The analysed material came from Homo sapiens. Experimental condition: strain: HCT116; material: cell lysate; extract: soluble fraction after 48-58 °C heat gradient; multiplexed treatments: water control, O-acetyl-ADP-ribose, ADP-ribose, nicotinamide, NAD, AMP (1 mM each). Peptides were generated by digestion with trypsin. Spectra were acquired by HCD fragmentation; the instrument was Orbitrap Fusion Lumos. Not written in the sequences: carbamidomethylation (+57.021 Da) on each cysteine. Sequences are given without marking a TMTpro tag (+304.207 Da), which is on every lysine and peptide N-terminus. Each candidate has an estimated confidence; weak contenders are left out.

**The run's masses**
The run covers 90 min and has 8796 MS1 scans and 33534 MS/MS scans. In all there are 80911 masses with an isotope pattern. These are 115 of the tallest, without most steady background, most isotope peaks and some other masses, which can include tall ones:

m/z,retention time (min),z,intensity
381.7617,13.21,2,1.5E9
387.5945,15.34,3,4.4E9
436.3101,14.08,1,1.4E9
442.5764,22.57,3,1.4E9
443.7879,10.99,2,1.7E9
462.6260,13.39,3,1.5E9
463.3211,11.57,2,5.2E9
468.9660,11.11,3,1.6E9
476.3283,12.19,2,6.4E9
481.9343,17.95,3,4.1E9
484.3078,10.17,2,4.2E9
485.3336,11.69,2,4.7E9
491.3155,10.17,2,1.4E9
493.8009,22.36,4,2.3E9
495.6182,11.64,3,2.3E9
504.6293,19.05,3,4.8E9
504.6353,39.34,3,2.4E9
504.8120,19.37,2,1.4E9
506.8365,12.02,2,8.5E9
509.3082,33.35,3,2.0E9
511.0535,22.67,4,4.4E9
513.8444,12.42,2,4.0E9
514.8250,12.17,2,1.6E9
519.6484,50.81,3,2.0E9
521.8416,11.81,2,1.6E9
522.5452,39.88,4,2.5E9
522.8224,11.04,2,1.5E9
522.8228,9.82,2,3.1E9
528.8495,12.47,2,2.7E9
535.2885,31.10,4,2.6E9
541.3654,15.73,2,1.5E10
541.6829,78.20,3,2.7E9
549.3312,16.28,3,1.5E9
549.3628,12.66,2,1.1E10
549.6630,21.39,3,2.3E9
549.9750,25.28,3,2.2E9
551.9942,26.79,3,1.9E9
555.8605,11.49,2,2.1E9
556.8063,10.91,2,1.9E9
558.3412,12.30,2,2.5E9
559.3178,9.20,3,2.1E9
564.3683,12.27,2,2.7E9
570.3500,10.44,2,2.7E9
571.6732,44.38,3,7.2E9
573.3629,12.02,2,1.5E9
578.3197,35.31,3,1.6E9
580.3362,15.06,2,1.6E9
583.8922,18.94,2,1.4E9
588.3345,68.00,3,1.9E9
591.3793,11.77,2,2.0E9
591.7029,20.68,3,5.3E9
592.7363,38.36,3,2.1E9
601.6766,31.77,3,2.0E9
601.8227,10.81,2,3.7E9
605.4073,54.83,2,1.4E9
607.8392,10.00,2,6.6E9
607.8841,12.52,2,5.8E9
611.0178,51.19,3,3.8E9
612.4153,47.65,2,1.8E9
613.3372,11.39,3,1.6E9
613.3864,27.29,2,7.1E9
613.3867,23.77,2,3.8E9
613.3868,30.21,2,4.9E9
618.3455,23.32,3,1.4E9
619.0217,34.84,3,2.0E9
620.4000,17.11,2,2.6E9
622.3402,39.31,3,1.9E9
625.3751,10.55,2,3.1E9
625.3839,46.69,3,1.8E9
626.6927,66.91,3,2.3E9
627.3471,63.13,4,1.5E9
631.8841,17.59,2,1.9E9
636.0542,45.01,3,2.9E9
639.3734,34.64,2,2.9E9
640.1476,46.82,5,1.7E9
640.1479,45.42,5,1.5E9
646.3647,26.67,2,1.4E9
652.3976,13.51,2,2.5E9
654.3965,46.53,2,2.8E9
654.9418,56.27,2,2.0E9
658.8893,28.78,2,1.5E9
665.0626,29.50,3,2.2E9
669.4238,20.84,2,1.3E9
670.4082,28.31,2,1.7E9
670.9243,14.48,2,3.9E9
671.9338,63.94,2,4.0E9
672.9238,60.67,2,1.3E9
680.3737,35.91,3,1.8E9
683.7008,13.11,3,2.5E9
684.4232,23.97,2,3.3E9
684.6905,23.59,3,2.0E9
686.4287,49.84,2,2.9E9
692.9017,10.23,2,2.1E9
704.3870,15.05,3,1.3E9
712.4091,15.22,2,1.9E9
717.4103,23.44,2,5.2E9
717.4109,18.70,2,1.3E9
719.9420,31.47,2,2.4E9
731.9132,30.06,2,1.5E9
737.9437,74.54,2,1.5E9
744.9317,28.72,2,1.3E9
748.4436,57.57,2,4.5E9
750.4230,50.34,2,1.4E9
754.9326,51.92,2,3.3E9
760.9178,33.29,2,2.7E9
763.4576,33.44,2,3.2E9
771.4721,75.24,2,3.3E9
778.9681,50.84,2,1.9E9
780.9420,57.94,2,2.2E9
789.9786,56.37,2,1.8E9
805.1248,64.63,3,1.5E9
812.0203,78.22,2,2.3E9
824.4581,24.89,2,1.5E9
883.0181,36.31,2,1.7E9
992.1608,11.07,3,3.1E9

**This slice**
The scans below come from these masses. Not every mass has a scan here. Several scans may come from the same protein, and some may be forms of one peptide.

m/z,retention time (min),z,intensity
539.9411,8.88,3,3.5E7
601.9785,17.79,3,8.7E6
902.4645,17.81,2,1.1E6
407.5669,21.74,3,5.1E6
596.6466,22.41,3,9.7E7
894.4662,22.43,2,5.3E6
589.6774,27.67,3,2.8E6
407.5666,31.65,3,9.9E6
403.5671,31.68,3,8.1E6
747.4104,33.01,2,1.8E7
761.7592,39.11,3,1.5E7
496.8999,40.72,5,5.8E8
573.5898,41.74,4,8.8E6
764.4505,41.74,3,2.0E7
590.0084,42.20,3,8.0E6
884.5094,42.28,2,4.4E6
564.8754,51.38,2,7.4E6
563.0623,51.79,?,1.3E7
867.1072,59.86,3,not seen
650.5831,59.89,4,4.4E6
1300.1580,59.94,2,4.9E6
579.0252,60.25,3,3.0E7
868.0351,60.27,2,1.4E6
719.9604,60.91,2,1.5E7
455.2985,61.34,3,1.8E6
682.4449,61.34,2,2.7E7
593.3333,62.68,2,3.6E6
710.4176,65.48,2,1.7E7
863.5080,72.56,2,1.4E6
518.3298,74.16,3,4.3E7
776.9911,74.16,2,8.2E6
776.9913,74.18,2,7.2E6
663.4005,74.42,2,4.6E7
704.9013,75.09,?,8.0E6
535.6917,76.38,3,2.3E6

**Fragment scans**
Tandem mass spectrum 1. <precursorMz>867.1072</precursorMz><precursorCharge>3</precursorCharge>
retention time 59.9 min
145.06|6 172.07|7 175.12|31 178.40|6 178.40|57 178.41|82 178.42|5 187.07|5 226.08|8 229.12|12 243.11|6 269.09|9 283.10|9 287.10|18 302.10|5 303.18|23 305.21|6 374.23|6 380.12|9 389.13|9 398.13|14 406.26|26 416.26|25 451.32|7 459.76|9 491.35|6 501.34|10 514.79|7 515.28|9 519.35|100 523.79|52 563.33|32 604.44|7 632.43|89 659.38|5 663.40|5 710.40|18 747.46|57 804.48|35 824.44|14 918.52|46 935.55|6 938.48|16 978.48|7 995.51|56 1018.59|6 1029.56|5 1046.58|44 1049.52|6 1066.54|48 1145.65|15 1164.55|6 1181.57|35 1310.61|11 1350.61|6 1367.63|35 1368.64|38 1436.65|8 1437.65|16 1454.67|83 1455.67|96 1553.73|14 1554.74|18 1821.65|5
Candidate sequences:
* TIIDGNQVSGEDAGNNFFLQR, probability 0.99
Source protein: NEDD8-activating enzyme E1 regulatory subunit (NAE1, Q13564)
Identified fragments:
internal SG 145.06
internal GN 172.07
y1 175.12
internal GE 187.07
internal ID 229.12
internal NQ 243.11
internal DGN 287.10
internal GED 302.10
y2 303.18
cleaved tag 305.21
internal SGED 389.13
b1 406.26
y3 416.26
a2 491.35
b2-H2O 501.34
b2 519.35
y4 563.33
a3 604.44
b3 632.43
y5 710.40
b4 747.46
b5 804.48
y6 824.44
b6 918.52
y7 938.48
y8-NH3 978.48
y8 995.51
a7 1018.59
b7-NH3 1029.56
b7 1046.58
y9-NH3 1049.52
y9 1066.54
b8 1145.65
y10-NH3 1164.55
y10 1181.57
y11 1310.61
y12-NH3 1350.61
y12 1367.63
y12 M+1 1368.64
y13-H2O 1436.65
y13-NH3 1437.65
y13 1454.67
y13 M+1 1455.67
y14 1553.73
y14 M+1 1554.74

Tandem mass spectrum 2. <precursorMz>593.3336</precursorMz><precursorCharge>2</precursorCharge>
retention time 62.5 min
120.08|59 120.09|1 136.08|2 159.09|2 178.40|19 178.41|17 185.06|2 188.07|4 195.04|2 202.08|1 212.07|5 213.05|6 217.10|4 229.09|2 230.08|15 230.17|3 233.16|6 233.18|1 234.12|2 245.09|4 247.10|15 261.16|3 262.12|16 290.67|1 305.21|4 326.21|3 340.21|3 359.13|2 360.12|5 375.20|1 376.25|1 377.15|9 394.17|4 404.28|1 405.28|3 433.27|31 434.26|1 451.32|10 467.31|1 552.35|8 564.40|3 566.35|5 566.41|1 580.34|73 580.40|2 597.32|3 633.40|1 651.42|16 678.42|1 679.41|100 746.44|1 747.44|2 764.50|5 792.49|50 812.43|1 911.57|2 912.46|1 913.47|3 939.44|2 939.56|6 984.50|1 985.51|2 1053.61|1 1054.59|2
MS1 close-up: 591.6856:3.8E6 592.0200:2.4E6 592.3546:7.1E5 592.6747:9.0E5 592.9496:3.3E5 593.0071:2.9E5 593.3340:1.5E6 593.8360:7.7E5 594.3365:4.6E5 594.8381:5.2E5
Candidate sequences:
* QFVIFNN, probability 0.99
Source protein: NEDD8-activating enzyme E1 regulatory subunit (NAE1, Q13564)
Identified fragments:
immonium F 120.08
y2-H2O 229.09
y2-NH3 230.08
internal IF-CO 233.16
internal FN-CO 234.12
y2 247.10
internal IF 261.16
internal FN 262.12
cleaved tag 305.21
internal IFN 375.20
y3-NH3 377.15
y3 394.17
a1 405.28
b1 433.27
a2 552.35
b2 580.34
a3 651.42
b3 679.41
a4 764.50
b4 792.49
a5 911.57
b5 939.56
b6 1053.61

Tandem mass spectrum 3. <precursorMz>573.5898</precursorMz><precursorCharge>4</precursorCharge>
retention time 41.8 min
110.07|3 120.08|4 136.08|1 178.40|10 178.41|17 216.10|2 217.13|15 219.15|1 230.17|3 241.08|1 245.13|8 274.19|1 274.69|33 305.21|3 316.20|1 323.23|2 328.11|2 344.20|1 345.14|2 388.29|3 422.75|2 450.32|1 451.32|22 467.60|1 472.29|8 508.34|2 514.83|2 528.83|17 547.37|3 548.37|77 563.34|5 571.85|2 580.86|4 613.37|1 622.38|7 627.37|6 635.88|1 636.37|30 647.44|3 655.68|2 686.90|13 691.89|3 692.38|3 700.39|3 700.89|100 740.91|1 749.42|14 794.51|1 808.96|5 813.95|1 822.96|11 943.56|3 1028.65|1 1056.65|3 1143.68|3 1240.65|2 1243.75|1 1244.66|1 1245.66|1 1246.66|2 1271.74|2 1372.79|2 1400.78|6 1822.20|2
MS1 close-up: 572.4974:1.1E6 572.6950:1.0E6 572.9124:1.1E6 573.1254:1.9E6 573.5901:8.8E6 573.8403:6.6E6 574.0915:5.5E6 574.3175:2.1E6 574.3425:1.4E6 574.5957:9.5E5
Candidate sequences:
* ARPNTVISQEPFVPK, probability 0.99
Source protein: Targeting protein for Xklp2 (TPX2, Q9ULW0)
Identified fragments:
immonium F 120.08
internal NT 216.10
internal PF-CO 217.13
internal PF 245.13
y2++ 274.69
cleaved tag 305.21
internal PFV 344.20
internal SQE 345.14
b5++ 422.75
y1 451.32
b6++ 472.29
b7++ 528.83
y2 548.37
b8-H2O++ 563.34
b9-H2O++ 627.37
b9++ 636.37
y3 647.44
b10-H2O++ 691.89
b10-NH3++ 692.38
b10++ 700.89
b11-NH3++ 740.91
b11++ 749.42
y4 794.51
b12-H2O++ 813.95
b12++ 822.96
b6 943.56
a7 1028.65
b7 1056.65
b8 1143.68
a9 1243.75
b9 1271.74
a10 1372.79
b10 1400.78

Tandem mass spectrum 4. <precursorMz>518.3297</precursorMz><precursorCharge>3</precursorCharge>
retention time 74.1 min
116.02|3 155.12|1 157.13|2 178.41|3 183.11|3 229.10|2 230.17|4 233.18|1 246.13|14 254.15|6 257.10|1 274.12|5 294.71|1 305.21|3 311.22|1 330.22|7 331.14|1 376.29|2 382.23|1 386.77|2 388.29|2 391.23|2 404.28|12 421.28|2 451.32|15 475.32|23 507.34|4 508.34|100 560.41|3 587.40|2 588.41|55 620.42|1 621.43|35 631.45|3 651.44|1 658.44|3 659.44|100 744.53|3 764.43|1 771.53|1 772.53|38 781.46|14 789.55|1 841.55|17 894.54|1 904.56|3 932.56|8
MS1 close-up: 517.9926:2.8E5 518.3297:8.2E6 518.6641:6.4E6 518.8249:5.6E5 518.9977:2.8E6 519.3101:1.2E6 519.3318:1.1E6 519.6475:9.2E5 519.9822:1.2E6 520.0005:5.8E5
Candidate sequences:
* VALALCLGK, probability 0.99
Source protein: ATP-binding cassette sub-family E member 1 (ABCE1, P61221)
Identified fragments:
internal LC-CO 246.13
internal LC 274.12
cleaved tag 305.21
y3++ 311.22
internal CLG 331.14
a1 376.29
y4++ 391.23
b1 404.28
y1 451.32
b2 475.32
y2 508.34
a3 560.41
b3 588.41
y3 621.43
a4 631.45
b4 659.44
a5 744.53
y4-NH3 764.43
b5 772.53
y4 781.46
y5 894.54
a6 904.56
b6 932.56

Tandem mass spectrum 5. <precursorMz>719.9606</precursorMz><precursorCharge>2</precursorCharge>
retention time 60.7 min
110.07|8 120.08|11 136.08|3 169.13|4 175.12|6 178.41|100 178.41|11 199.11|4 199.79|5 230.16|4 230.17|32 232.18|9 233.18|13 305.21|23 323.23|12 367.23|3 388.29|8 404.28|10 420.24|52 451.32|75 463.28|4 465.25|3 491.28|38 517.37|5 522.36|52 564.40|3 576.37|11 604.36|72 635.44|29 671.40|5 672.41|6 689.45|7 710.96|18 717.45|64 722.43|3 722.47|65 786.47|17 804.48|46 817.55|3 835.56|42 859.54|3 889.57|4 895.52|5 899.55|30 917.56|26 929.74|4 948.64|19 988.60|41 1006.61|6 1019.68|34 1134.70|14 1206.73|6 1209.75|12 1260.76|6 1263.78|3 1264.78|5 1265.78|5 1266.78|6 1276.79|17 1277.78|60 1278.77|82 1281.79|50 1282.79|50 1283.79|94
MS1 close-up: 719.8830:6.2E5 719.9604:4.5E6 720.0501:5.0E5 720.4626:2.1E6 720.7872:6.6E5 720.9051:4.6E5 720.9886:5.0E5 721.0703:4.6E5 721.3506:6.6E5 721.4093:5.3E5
Candidate sequences:
* DAILSAIK, probability 0.60
* DAISLAIK, probability 0.15
Two adjacent residues could be the other way round.
Identified fragments, taking the likeliest candidate:
cleaved tag 305.21
b1 420.24
y1 451.32
a2 463.28
b2 491.28
y2 564.40
a3 576.37
b3 604.36
y3 635.44
a4 689.45
parent-H2O++ 710.96
b4 717.45
y4 722.47
b5-H2O 786.47
b5 804.48
y5-H2O 817.55
y5 835.56
y6 948.64
b7 988.60
y7 1019.68

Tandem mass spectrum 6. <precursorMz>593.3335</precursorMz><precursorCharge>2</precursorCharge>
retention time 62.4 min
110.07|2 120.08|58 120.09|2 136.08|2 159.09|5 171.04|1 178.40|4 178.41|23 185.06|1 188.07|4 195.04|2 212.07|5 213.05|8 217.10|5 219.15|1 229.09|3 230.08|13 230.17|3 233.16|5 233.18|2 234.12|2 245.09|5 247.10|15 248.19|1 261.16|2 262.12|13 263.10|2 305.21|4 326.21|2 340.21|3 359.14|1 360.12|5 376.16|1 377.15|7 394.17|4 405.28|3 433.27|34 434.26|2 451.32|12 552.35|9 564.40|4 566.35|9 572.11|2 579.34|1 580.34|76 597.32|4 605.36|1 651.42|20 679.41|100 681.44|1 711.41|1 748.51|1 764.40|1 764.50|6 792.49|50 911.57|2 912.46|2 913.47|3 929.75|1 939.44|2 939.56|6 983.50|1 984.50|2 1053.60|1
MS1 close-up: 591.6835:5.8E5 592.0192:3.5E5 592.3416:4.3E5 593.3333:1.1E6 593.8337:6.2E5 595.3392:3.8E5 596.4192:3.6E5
The same precursor as scan 2 and at about the same time. The peaks in common include that scan's b1, b2, b3, b4, b5, b6, y2 and y3.
Candidate sequences:
* QFVIFNN, probability 0.99
Source protein: NEDD8-activating enzyme E1 regulatory subunit (NAE1, Q13564)
Identified fragments:
immonium F 120.08
y2-H2O 229.09
y2-NH3 230.08
internal IF-CO 233.16
internal FN-CO 234.12
y2 247.10
internal IF 261.16
internal FN 262.12
cleaved tag 305.21
y3-H2O 376.16
y3-NH3 377.15
y3 394.17
a1 405.28
b1 433.27
a2 552.35
b2 580.34
a3 651.42
b3 679.41
a4 764.50
b4 792.49
a5 911.57
b5 939.56
b6 1053.60

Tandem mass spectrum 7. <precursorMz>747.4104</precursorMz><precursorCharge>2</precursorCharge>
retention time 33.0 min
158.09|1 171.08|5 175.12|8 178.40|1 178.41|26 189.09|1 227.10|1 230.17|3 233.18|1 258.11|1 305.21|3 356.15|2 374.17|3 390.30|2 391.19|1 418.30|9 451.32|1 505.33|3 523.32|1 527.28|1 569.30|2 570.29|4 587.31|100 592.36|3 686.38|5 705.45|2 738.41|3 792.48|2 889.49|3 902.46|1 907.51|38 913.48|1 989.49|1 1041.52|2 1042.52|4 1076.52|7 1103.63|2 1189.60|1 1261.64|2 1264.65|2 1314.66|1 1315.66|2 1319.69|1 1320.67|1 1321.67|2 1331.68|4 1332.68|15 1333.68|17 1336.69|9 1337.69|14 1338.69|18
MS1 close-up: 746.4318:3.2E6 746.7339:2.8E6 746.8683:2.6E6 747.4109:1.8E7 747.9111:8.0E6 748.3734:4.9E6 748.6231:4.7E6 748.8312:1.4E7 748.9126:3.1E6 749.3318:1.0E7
Candidate sequences:
* LSSLSDPVSER, probability 0.99
Source protein: Sorbin and SH3 domain-containing protein 1 (SORBS1, Q9BX66)
Identified fragments:
y1-NH3 158.09
y1 175.12
cleaved tag 305.21
y3-NH3 374.17
a1 390.30
y3 391.19
b1 418.30
b2 505.33
y5-H2O 569.30
y5-NH3 570.29
y5 587.31
b3 592.36
b4 705.45
parent-H2O++ 738.41
b5 792.48
b6-H2O 889.49
y8 902.46
b6 907.51
y9 989.49
y10 1076.52
b8 1103.63

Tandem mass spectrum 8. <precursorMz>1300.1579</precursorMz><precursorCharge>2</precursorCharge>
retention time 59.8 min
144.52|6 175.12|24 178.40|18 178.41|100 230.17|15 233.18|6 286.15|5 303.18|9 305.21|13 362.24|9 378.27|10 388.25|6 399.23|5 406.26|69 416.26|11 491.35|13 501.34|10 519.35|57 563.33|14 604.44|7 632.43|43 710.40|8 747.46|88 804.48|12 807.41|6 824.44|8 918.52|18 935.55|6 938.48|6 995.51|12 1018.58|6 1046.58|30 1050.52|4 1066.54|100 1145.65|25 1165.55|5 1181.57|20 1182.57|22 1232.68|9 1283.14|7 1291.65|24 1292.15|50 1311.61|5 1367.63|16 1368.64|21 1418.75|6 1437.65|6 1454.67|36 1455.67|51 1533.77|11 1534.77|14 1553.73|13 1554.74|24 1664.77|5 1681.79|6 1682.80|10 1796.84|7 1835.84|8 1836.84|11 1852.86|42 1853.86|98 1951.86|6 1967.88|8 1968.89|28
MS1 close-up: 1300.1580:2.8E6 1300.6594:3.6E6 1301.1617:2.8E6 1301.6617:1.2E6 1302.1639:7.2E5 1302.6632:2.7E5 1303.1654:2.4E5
Same neutral mass as scan 1, at another charge and at about the same time. Shared peaks include scan 1's y6, y7, y8, y9, y10, y12, y13 and y14.
Candidate sequences:
* TIIDGNQVSGEDAGNNFFLQR, probability 0.99
Source protein: NEDD8-activating enzyme E1 regulatory subunit (NAE1, Q13564)
Identified fragments:
y1 175.12
y2-NH3 286.15
y2 303.18
cleaved tag 305.21
a1 378.27
y3-NH3 399.23
b1 406.26
y3 416.26
a2 491.35
b2-H2O 501.34
b2 519.35
y4 563.33
a3 604.44
b3 632.43
y5 710.40
b4 747.46
b5 804.48
y6-NH3 807.41
y6 824.44
b6 918.52
y7 938.48
y8 995.51
a7 1018.58
b7 1046.58
y9 1066.54
b8 1145.65
y10 1181.57
y10 M+1 1182.57
b9 1232.68
parent-NH3++ 1291.65
parent-NH3++ M+1 1292.15
y12 1367.63
y12 M+1 1368.64
b11 1418.75
y13-NH3 1437.65
y13 1454.67
y13 M+1 1455.67
b12 1533.77
b12 M+1 1534.77
y14 1553.73
y14 M+1 1554.74
y15-NH3 1664.77
y15 1681.79
y15 M+1 1682.80
y17-NH3 1835.84
y17-NH3 M+1 1836.84
y17 1852.86
y18 1967.88

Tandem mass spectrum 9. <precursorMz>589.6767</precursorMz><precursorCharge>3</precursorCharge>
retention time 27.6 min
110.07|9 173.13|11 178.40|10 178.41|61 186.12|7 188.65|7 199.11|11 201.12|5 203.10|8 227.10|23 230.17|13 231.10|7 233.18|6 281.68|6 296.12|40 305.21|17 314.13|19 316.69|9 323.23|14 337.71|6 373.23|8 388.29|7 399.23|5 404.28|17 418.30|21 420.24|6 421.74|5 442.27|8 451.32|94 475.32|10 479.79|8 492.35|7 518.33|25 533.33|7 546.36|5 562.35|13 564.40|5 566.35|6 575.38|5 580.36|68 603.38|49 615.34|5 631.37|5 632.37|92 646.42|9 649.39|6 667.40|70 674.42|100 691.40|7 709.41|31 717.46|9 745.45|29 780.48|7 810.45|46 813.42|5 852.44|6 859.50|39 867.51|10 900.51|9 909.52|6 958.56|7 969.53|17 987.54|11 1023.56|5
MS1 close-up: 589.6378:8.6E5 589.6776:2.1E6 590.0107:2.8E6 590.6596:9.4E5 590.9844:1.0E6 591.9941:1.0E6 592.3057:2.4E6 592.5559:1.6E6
Candidate sequences:
* IGQAPESISEK, probability 0.99
Source protein: NEDD8-activating enzyme E1 regulatory subunit (NAE1, Q13564)
Identified fragments:
internal SI-CO 173.13
internal PE-CO 199.11
internal SI 201.12
internal PE 227.10
y2-H2O++ 281.68
internal PES-H2O 296.12
cleaved tag 305.21
internal PES 314.13
b1 418.30
y1 451.32
b2 475.32
y2-H2O 562.35
a3 575.38
y2 580.36
b3 603.38
a4 646.42
y3-H2O 649.39
y3 667.40
b4 674.42
y4 780.48
y5 867.51
b6 900.51
b7-H2O 969.53
b7 987.54

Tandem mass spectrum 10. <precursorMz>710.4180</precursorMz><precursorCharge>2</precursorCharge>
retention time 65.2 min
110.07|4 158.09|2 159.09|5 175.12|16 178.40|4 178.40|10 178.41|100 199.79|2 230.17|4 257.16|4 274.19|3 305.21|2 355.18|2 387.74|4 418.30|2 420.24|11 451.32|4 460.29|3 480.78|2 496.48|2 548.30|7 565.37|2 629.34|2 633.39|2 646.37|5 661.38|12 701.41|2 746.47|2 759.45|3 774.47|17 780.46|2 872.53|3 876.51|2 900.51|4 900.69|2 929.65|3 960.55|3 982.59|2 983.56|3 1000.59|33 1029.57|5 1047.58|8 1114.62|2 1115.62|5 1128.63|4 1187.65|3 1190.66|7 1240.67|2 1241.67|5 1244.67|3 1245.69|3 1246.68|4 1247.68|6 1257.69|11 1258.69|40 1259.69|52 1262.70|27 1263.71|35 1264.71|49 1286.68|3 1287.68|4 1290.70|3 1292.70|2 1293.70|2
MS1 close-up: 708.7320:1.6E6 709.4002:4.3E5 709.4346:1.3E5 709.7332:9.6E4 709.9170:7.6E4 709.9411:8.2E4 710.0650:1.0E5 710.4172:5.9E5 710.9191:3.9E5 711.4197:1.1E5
Candidate sequences:
* DQLIWSVVR, probability 0.99
Source protein: Intermembrane lipid transfer protein VPS13C (VPS13C, Q709C8)
Identified fragments:
y1-NH3 158.09
immonium W 159.09
y1 175.12
y2-NH3 257.16
y2 274.19
cleaved tag 305.21
b1 420.24
y4 460.29
b2 548.30
y5-NH3 629.34
a3 633.39
y5 646.37
b3 661.38
parent-H2O++ 701.41
a4 746.47
y6 759.45
b4 774.47
y7 872.53
b5 960.55
y8-H2O 982.59
y8-NH3 983.56
y8 1000.59
b6-H2O 1029.57
b6 1047.58
b7-H2O 1128.63

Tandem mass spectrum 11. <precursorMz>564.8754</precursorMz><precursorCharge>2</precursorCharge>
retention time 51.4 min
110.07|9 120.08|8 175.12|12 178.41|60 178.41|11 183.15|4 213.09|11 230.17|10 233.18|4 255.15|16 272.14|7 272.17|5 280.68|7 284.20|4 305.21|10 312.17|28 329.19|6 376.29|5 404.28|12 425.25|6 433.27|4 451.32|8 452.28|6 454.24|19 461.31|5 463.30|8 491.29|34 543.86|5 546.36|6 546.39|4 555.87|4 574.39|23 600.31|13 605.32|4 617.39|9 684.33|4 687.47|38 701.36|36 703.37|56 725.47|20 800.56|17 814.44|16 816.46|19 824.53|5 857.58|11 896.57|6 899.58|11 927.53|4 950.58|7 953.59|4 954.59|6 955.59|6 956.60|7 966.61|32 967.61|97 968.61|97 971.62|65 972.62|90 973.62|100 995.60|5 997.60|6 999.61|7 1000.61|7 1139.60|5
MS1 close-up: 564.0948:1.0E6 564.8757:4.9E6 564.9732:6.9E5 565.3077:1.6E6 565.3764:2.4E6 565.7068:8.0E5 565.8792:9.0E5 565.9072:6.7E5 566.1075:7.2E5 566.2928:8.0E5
Candidate sequences:
* VGLLIGPR, probability 0.99
Source protein: Splicing factor 1 (SF1, Q15637)
Identified fragments:
y1 175.12
y2-NH3 255.15
y2 272.17
cleaved tag 305.21
y3-NH3 312.17
y3 329.19
a1 376.29
b1 404.28
y4-NH3 425.25
b2 461.31
a3 546.39
parent-H2O++ 555.87
b3 574.39
b4 687.47
y7 725.47
b5 800.56
b6 857.58

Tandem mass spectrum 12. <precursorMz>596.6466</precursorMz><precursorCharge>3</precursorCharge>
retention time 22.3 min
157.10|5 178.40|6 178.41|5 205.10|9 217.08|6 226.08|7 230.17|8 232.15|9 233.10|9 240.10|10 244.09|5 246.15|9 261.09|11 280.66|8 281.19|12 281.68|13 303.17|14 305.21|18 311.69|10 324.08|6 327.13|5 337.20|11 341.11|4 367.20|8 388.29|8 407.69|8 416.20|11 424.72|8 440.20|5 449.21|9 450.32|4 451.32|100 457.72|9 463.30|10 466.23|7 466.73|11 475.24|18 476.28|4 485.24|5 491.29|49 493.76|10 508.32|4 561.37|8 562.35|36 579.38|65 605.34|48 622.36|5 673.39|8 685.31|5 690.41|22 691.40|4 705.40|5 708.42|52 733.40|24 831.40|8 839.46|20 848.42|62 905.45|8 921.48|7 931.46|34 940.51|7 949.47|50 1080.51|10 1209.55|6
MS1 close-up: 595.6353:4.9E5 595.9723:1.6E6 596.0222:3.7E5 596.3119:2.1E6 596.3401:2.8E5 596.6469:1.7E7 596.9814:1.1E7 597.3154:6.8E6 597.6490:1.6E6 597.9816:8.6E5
Candidate sequences:
* WNQDTMEQK, probability 0.99
Source protein: Splicing factor 1 (SF1, Q15637)
Identified fragments:
internal TM-CO 205.10
internal DT 217.08
internal TM 233.10
internal QD 244.09
internal ME 261.09
y2-NH3++ 281.68
cleaved tag 305.21
y1 451.32
a1 463.30
b1 491.29
y2-H2O 561.37
y2-NH3 562.35
y2 579.38
b2 605.34
y3-H2O 690.41
y3-NH3 691.40
a3 705.40
y3 708.42
b3 733.40
b4-NH3 831.40
y4 839.46
b4 848.42
a5 921.48
b5-H2O 931.46
y5 940.51
b5 949.47
b6 1080.51
b7 1209.55

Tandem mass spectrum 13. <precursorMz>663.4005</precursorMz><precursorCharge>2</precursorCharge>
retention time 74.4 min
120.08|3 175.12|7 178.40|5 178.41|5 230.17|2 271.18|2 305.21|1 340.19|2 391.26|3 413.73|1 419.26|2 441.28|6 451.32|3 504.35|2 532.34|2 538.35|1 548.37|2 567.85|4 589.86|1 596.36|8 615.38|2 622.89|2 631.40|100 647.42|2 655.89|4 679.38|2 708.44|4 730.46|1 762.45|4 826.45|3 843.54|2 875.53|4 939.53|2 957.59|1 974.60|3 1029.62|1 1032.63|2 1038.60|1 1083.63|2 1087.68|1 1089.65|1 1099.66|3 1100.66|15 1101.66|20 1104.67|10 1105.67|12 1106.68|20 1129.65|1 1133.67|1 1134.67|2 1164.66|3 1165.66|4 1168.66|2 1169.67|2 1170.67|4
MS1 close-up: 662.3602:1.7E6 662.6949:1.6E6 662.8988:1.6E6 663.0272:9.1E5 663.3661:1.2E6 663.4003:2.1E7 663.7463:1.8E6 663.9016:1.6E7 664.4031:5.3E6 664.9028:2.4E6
Candidate sequences:
* NLM(+15.99)FLVLR, probability 0.90
Source protein: Asparagine--tRNA ligase, cytoplasmic (NARS1, O43776)
Identified fragments:
immonium F 120.08
y1 175.12
y2-NH3 271.18
cleaved tag 305.21
a1 391.26
b1 419.26
a2 504.35
b2 532.34
b3-CH4SO 615.38
parent-CH4SO++ 631.40
y5 647.42
b3 679.38
y6-CH4SO 730.46
b4-CH4SO 762.45
b4 826.45
y7-CH4SO 843.54
b5-CH4SO 875.53
b5 939.53
b6-CH4SO 974.60
b6 1038.60
b7-CH4SO 1087.68
b7-H2O 1133.67
b7-H2O M+1 1134.67

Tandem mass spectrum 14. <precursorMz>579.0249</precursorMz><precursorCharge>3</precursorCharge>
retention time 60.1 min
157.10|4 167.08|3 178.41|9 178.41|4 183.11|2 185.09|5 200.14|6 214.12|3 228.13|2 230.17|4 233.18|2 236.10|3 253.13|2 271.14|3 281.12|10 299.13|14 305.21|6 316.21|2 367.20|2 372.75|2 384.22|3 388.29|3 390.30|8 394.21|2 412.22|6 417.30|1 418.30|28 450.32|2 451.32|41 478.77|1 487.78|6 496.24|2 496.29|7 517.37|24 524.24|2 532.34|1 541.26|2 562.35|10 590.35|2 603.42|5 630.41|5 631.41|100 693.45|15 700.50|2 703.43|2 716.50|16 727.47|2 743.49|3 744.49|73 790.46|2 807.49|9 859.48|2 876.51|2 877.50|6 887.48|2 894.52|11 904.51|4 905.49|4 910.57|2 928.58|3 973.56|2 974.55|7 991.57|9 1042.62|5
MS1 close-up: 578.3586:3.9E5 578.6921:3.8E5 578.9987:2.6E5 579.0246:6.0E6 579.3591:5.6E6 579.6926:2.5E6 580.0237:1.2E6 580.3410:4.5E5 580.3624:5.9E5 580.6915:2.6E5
Candidate sequences:
* IVNLPSNLEK, probability 0.99
Source protein: ATP-binding cassette sub-family E member 1 (ABCE1, P61221)
Identified fragments:
internal PS-CO 157.10
internal PS-H2O 167.08
internal PS 185.09
internal NL-CO 200.14
internal VN 214.12
internal NL 228.13
internal PSN-H2O 281.12
internal PSN 299.13
cleaved tag 305.21
a1 390.30
internal NLPS 412.22
b1 418.30
y1 451.32
y6-NH3++ 487.78
y6++ 496.29
b2 517.37
internal PSNLE 541.26
y2-H2O 562.35
a3 603.42
b3 631.41
y3 693.45
a4 716.50
b4-NH3 727.47
b4 744.49
y4-NH3 790.46
y4 807.49
y5-H2O 876.51
y5-NH3 877.50
y5 894.52
b6-H2O 910.57
b6 928.58
y6-H2O 973.56
y6-NH3 974.55
y6 991.57
b7 1042.62

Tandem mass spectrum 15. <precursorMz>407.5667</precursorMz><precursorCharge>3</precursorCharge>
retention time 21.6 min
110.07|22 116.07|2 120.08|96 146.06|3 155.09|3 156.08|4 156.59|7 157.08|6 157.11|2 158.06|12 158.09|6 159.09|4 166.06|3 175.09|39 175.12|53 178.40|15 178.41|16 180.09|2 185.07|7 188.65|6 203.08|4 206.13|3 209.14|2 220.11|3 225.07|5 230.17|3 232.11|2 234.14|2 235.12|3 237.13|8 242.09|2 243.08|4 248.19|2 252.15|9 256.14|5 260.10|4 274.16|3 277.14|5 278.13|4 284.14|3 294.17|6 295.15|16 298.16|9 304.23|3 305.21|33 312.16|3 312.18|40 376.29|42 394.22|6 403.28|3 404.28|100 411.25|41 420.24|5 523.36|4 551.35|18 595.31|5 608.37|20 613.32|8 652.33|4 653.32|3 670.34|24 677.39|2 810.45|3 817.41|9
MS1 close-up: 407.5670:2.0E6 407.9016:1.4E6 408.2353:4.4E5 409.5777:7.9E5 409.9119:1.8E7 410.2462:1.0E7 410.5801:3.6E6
Candidate sequences:
* VFGW(+15.99)VHR, probability 0.90
Source protein: Asparagine--tRNA ligase, cytoplasmic (NARS1, O43776)
Identified fragments:
immonium H 110.07
immonium F 120.08
y2++ 156.59
y1-H2O 157.11
y1-NH3 158.09
immonium W 159.09
y1 175.12
y3++ 206.13
internal VH-CO 209.14
internal GW(+15.99)-CO 232.11
internal VH 237.13
internal GW(+15.99) 260.10
y2-H2O 294.17
y2-NH3 295.15
cleaved tag 305.21
y2 312.18
a1 376.29
y3-NH3 394.22
b1 404.28
y3 411.25
a2 523.36
b2 551.35
y4-H2O 595.31
b3 608.37
y4 613.32
y5-NH3 653.32
y5 670.34
b4 810.45
y6 817.41

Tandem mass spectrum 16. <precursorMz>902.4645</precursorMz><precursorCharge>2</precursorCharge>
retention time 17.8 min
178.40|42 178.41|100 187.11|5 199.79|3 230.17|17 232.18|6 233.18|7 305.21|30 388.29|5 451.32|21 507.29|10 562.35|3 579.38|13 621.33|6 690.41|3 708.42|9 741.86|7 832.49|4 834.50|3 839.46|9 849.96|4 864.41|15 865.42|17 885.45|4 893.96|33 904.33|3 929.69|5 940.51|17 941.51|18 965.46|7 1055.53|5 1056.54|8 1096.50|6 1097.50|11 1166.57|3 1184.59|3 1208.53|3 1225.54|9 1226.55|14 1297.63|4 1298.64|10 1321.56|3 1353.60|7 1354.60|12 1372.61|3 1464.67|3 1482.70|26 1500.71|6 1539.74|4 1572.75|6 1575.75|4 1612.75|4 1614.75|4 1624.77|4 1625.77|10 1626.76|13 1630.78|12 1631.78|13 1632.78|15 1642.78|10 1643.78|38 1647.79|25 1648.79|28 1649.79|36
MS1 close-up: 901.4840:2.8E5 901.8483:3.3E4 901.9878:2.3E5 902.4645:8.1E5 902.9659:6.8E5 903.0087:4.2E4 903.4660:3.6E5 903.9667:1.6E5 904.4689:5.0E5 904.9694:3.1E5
Compared with scan 12, this peptide measures about 16.00 Da heavier. Recurring here: scan 12's y1, y2, y3, y4 and y5. Moved by the same mass: that scan's b1 to 507.29, b2 to 621.33, b4 to 864.41, b5 to 965.46, b6 to 1096.50.
Candidate sequences:
* W(+15.99)NQDTMEQK, probability 0.90
Source protein: Splicing factor 1 (SF1, Q15637)
Identified fragments:
cleaved tag 305.21
y1 451.32
b1 507.29
y2-NH3 562.35
y2 579.38
b2 621.33
y3-H2O 690.41
y3 708.42
y4 839.46
b4 864.41
y5 940.51
y5 M+1 941.51
b5 965.46
y6 1055.53
b6 1096.50
y7-NH3 1166.57
b7 1225.54
y8 1297.63
b8 1353.60

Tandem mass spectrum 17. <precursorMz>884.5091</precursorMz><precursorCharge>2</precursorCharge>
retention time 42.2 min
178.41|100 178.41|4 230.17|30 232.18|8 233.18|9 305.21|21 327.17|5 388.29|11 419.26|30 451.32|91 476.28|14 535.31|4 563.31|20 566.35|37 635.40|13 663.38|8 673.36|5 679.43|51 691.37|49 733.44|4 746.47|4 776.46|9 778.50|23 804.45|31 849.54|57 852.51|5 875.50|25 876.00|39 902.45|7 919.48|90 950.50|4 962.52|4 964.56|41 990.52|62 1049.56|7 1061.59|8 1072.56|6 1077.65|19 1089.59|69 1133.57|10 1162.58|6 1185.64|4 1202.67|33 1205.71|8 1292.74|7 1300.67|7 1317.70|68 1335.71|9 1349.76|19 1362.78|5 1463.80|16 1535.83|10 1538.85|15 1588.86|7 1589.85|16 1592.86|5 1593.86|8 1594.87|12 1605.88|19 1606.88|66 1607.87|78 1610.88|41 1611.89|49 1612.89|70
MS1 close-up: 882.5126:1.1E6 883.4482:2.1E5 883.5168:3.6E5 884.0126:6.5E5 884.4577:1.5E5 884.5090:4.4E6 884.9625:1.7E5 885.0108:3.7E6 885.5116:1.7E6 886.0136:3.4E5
Candidate sequences:
* NGSQIDAVLDK, probability 0.99
Source protein: Intermembrane lipid transfer protein VPS13C (VPS13C, Q709C8)
Identified fragments:
cleaved tag 305.21
b1 419.26
y1 451.32
b2 476.28
a3 535.31
b3 563.31
y2 566.35
a4 663.38
b4-H2O 673.36
y3 679.43
b4 691.37
a5 776.46
y4 778.50
b5 804.45
y5 849.54
parent-H2O++ 875.50
parent-NH3++ 876.00
b6-NH3 902.45
b6 919.48
a7 962.52
y6 964.56
b7 990.52
a8 1061.59
b8-NH3 1072.56
y7 1077.65
b8 1089.59
b9-NH3 1185.64
b9 1202.67
y8 1205.71
y9 1292.74
b10-NH3 1300.67
b10 1317.70
y10 1349.76

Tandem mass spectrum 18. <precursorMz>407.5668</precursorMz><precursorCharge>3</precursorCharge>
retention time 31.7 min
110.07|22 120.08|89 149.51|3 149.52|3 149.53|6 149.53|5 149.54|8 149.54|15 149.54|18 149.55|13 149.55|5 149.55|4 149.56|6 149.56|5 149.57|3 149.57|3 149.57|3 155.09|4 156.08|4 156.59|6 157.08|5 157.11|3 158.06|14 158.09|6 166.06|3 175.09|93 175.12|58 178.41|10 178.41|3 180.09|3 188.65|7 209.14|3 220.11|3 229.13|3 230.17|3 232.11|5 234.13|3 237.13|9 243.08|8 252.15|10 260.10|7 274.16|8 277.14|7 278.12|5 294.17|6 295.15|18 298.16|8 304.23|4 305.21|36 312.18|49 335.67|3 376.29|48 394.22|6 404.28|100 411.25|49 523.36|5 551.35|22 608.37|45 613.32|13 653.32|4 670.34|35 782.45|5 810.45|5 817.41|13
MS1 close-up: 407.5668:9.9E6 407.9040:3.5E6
The same precursor as scan 15, but 10 min later. The peaks in common include that scan's b4, y1, y2, y2++, y3, y4, y5 and y6.
Candidate sequences:
* VFGW(+15.99)VHR, probability 0.90
Source protein: Asparagine--tRNA ligase, cytoplasmic (NARS1, O43776)
Identified fragments:
immonium H 110.07
immonium F 120.08
y2++ 156.59
y1-H2O 157.11
y1-NH3 158.09
y1 175.12
internal VH-CO 209.14
internal GW(+15.99)-CO 232.11
internal VH 237.13
internal GW(+15.99) 260.10
y2-H2O 294.17
y2-NH3 295.15
cleaved tag 305.21
y2 312.18
y5++ 335.67
a1 376.29
y3-NH3 394.22
b1 404.28
y3 411.25
a2 523.36
b2 551.35
b3 608.37
y4 613.32
y5-NH3 653.32
y5 670.34
a4 782.45
b4 810.45
y6 817.41

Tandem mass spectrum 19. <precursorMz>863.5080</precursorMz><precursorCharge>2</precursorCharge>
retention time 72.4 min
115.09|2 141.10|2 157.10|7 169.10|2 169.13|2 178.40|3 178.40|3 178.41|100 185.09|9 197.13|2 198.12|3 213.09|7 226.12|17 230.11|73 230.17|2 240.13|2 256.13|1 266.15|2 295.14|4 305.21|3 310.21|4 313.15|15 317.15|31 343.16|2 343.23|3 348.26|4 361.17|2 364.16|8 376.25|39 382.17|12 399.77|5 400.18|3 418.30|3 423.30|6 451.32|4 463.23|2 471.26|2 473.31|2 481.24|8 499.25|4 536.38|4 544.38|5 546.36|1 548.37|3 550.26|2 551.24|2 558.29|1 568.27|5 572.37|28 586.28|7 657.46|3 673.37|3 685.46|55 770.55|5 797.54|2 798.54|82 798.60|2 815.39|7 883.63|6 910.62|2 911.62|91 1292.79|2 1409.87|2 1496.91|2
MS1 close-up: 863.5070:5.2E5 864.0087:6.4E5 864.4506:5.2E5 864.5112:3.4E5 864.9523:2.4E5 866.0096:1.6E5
Candidate sequences:
* APVIIIPQSSVSPN, probability 0.99
Source protein: Intermembrane lipid transfer protein VPS13C (VPS13C, Q709C8)
Identified fragments:
internal SP-CO 157.10
internal PV-CO 169.13
internal SP 185.09
internal PV 197.13
internal PQ-CO 198.12
y2-NH3 213.09
internal PQ 226.12
y2 230.11
internal PQS-H2O 295.14
cleaved tag 305.21
internal PVI 310.21
internal PQS 313.15
y3 317.15
a1 348.26
internal SSVS 361.17
b1 376.25
internal PQSS 400.18
internal PVII 423.30
b2 473.31
internal PQSSV 499.25
internal PVIII 536.38
a3 544.38
b3 572.37
internal PQSSVS 586.28
a4 657.46
b4 685.46
a5 770.55
b5 798.54
y8 815.39
a6 883.63
b6 911.62
b10-H2O 1292.79
b11 1409.87
b12 1496.91

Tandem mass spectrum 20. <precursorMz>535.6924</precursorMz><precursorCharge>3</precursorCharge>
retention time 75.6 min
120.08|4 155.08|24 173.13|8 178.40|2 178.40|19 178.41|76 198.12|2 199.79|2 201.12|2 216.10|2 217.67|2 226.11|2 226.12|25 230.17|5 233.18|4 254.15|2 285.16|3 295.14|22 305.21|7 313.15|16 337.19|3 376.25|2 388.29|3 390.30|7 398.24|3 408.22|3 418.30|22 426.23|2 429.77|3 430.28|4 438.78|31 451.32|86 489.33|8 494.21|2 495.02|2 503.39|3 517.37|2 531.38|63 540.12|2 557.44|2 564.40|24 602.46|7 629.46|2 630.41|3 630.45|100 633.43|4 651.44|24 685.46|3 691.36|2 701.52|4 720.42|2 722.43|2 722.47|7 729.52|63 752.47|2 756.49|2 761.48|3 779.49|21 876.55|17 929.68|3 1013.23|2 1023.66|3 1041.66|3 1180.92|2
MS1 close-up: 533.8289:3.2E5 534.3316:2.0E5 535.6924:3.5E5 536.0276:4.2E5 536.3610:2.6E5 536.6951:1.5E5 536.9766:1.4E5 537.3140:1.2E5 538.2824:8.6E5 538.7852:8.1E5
Candidate sequences:
* LLVVPGASIK, probability 0.99
Source protein: Intermembrane lipid transfer protein VPS13C (VPS13C, Q709C8)
Identified fragments:
internal PG 155.08
internal SI-CO 173.13
internal SI 201.12
internal GAS 216.10
internal PGA 226.12
internal VPG 254.15
cleaved tag 305.21
internal PGAS 313.15
a1 390.30
b1 418.30
internal PGASI 426.23
y6-H2O++ 429.77
y6++ 438.78
y1 451.32
a2 503.39
b2 531.38
y2 564.40
a3 602.46
b3 630.45
y3-H2O 633.43
y3 651.44
a4 701.52
y4 722.47
b4 729.52
y5-H2O 761.48
y5 779.49
y6 876.55
b8-H2O 1023.66
b8 1041.66

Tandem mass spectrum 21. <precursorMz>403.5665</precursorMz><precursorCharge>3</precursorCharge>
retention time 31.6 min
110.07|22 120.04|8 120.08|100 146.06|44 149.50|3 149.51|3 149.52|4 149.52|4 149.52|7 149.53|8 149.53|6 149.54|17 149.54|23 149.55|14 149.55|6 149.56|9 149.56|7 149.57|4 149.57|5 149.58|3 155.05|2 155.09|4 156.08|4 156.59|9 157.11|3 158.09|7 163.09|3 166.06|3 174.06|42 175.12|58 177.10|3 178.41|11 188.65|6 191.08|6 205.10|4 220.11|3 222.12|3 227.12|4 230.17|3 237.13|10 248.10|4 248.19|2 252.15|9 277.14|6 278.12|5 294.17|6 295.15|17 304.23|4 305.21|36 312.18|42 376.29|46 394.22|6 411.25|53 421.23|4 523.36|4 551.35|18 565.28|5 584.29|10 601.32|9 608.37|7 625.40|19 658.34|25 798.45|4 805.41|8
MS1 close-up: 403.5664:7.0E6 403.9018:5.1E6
Compared with scan 15, this peptide measures about 12.00 Da lighter. Shared peaks include that scan's b2, b3, y1, y2, y2++ and y3. Moved by the same mass: scan 15's b4 to 798.45, y4 to 601.32, y5 to 658.34, y6 to 805.41.
Candidate sequences:
* VFGW(+3.99)VHR, probability 0.90
Source protein: Asparagine--tRNA ligase, cytoplasmic (NARS1, O43776)
Identified fragments:
immonium H 110.07
immonium F 120.08
y2++ 156.59
y1-H2O 157.11
y1-NH3 158.09
y1 175.12
internal FG-CO 177.10
internal FG 205.10
internal GW(+3.99)-CO 220.11
internal VH 237.13
internal GW(+3.99) 248.10
y2-H2O 294.17
y2-NH3 295.15
cleaved tag 305.21
y2 312.18
a1 376.29
y3-NH3 394.22
y3 411.25
a2 523.36
b2 551.35
y4-NH3 584.29
y4 601.32
b3 608.37
y5 658.34
b4 798.45
y6 805.41

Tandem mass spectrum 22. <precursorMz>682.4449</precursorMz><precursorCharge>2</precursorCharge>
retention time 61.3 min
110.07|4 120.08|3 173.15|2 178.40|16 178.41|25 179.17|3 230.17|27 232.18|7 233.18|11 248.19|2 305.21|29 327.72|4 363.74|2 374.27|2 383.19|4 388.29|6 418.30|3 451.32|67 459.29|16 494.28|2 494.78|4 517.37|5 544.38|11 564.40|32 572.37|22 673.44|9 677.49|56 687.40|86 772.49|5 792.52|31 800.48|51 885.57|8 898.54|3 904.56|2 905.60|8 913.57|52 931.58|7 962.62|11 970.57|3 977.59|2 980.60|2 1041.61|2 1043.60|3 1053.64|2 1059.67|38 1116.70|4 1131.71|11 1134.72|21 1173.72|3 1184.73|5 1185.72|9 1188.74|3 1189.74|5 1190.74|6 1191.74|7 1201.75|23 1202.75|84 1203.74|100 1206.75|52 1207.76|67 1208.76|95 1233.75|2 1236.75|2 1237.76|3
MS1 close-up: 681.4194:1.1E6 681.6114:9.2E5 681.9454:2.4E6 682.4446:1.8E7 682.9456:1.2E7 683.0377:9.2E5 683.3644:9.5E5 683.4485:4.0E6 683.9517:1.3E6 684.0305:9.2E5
Candidate sequences:
* PGLDLLK, probability 0.98
Source protein: Intermembrane lipid transfer protein VPS13C (VPS13C, Q709C8) (or a close relative)
Identified fragments:
cleaved tag 305.21
a1 374.27
y1 451.32
b2 459.29
a3 544.38
y2 564.40
b3 572.37
parent-H2O++ 673.44
y3 677.49
b4 687.40
a5 772.49
y4 792.52
b5 800.48
a6 885.57
y5 905.60
b6 913.57
y6 962.62

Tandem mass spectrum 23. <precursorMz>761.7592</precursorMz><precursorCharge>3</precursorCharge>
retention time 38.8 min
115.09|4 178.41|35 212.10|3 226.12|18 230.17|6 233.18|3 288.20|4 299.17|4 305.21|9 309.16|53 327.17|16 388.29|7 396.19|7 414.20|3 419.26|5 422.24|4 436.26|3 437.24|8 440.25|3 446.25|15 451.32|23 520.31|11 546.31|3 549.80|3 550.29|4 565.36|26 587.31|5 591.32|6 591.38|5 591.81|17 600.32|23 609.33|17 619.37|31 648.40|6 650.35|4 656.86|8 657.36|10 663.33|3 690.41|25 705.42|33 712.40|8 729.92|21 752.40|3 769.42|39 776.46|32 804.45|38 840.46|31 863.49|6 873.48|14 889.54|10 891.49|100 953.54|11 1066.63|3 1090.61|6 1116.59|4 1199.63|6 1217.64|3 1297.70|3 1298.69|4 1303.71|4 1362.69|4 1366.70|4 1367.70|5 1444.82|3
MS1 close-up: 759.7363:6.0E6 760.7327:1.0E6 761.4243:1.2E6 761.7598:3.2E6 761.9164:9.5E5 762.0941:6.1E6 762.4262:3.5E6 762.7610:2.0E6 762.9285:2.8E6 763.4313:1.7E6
Candidate sequences:
* NTVANSPQTLLAGM(+15.99)NK, probability 0.99
Source protein: ATP-binding cassette sub-family E member 1 (ABCE1, P61221)
Identified fragments:
internal PQ 226.12
cleaved tag 305.21
internal PQT-H2O 309.16
internal PQT 327.17
internal SPQT 414.20
b1 419.26
internal PQTL 440.25
y1 451.32
b2 520.31
y2 565.36
a3 591.38
b3 619.37
y3-CH4SO 648.40
b4 690.41
y4-CH4SO 705.42
y3 712.40
y4-NH3 752.40
y4 769.42
a5 776.46
b5 804.45
y5 840.46
a6 863.49
b6-H2O 873.48
y6-CH4SO 889.54
b6 891.49
y6 953.54
y7 1066.63
b8 1116.59
b9-H2O 1199.63
b9 1217.64

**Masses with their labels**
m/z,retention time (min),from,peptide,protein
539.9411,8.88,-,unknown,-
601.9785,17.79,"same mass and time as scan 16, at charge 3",W(+15.99)NQDTMEQK,SF1
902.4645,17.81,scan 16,W(+15.99)NQDTMEQK,SF1
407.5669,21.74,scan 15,VFGW(+15.99)VHR,NARS1
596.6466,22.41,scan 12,WNQDTMEQK,SF1
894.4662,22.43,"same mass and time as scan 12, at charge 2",WNQDTMEQK,SF1
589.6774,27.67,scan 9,IGQAPESISEK,NAE1
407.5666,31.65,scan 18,VFGW(+15.99)VHR,NARS1
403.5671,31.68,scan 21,VFGW(+3.99)VHR,NARS1
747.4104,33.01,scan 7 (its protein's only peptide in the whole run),LSSLSDPVSER,SORBS1 (rests on one peptide)
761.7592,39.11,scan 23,NTVANSPQTLLAGM(+15.99)NK,ABCE1
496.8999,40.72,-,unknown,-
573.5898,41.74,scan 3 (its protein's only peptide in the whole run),ARPNTVISQEPFVPK,TPX2 (rests on one peptide)
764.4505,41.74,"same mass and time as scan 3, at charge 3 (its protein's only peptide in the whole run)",ARPNTVISQEPFVPK,TPX2 (rests on one peptide)
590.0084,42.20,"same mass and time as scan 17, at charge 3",NGSQIDAVLDK,VPS13C
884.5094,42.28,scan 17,NGSQIDAVLDK,VPS13C
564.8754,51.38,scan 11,VGLLIGPR,SF1
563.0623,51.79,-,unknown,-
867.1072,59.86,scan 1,TIIDGNQVSGEDAGNNFFLQR,NAE1
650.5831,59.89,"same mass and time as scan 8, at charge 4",TIIDGNQVSGEDAGNNFFLQR,NAE1
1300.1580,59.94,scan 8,TIIDGNQVSGEDAGNNFFLQR,NAE1
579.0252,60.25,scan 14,IVNLPSNLEK,ABCE1
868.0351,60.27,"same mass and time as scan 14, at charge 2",IVNLPSNLEK,ABCE1
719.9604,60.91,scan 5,DAILSAIK (uncertain),-
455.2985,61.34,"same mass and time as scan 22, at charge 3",PGLDLLK,VPS13C (or a close relative)
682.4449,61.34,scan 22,PGLDLLK,VPS13C (or a close relative)
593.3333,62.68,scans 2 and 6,QFVIFNN,NAE1
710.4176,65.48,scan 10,DQLIWSVVR,VPS13C
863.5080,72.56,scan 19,APVIIIPQSSVSPN,VPS13C
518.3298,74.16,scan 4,VALALCLGK,ABCE1
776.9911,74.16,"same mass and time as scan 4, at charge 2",VALALCLGK,ABCE1
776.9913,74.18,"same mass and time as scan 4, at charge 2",VALALCLGK,ABCE1
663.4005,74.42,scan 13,NLM(+15.99)FLVLR,NARS1
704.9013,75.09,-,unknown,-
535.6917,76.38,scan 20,LLVVPGASIK,VPS13C

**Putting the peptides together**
- Scans 1, 2, 6, 8 and 9: 3 peptides of NEDD8-activating enzyme E1 regulatory subunit (NAE1, Q13564). These scans cover residues 58-78, 368-378 and 512-518 of its 534 residues.
- Scans 4, 14 and 23: 3 peptides of ATP-binding cassette sub-family E member 1 (ABCE1, P61221). These scans cover residues 72-81, 470-478 and 542-557 of its 599 residues.
- Scans 10, 17, 19, 20 and 22: 5 peptides of Intermembrane lipid transfer protein VPS13C (VPS13C, Q709C8). These scans cover residues 88-97, 986-992, 1762-1775, 2037-2047 and 3395-3403 of its 3753 residues. 1 of the peptides could also come from a close relative.
- Scans 11, 12 and 16: 2 peptides of Splicing factor 1 (SF1, Q15637). These scans cover residues 22-30 and 153-160 of its 639 residues.
- Scans 13, 15, 18 and 21: 2 peptides of Asparagine--tRNA ligase, cytoplasmic (NARS1, O43776). These scans cover residues 130-136 and 143-150 of its 548 residues.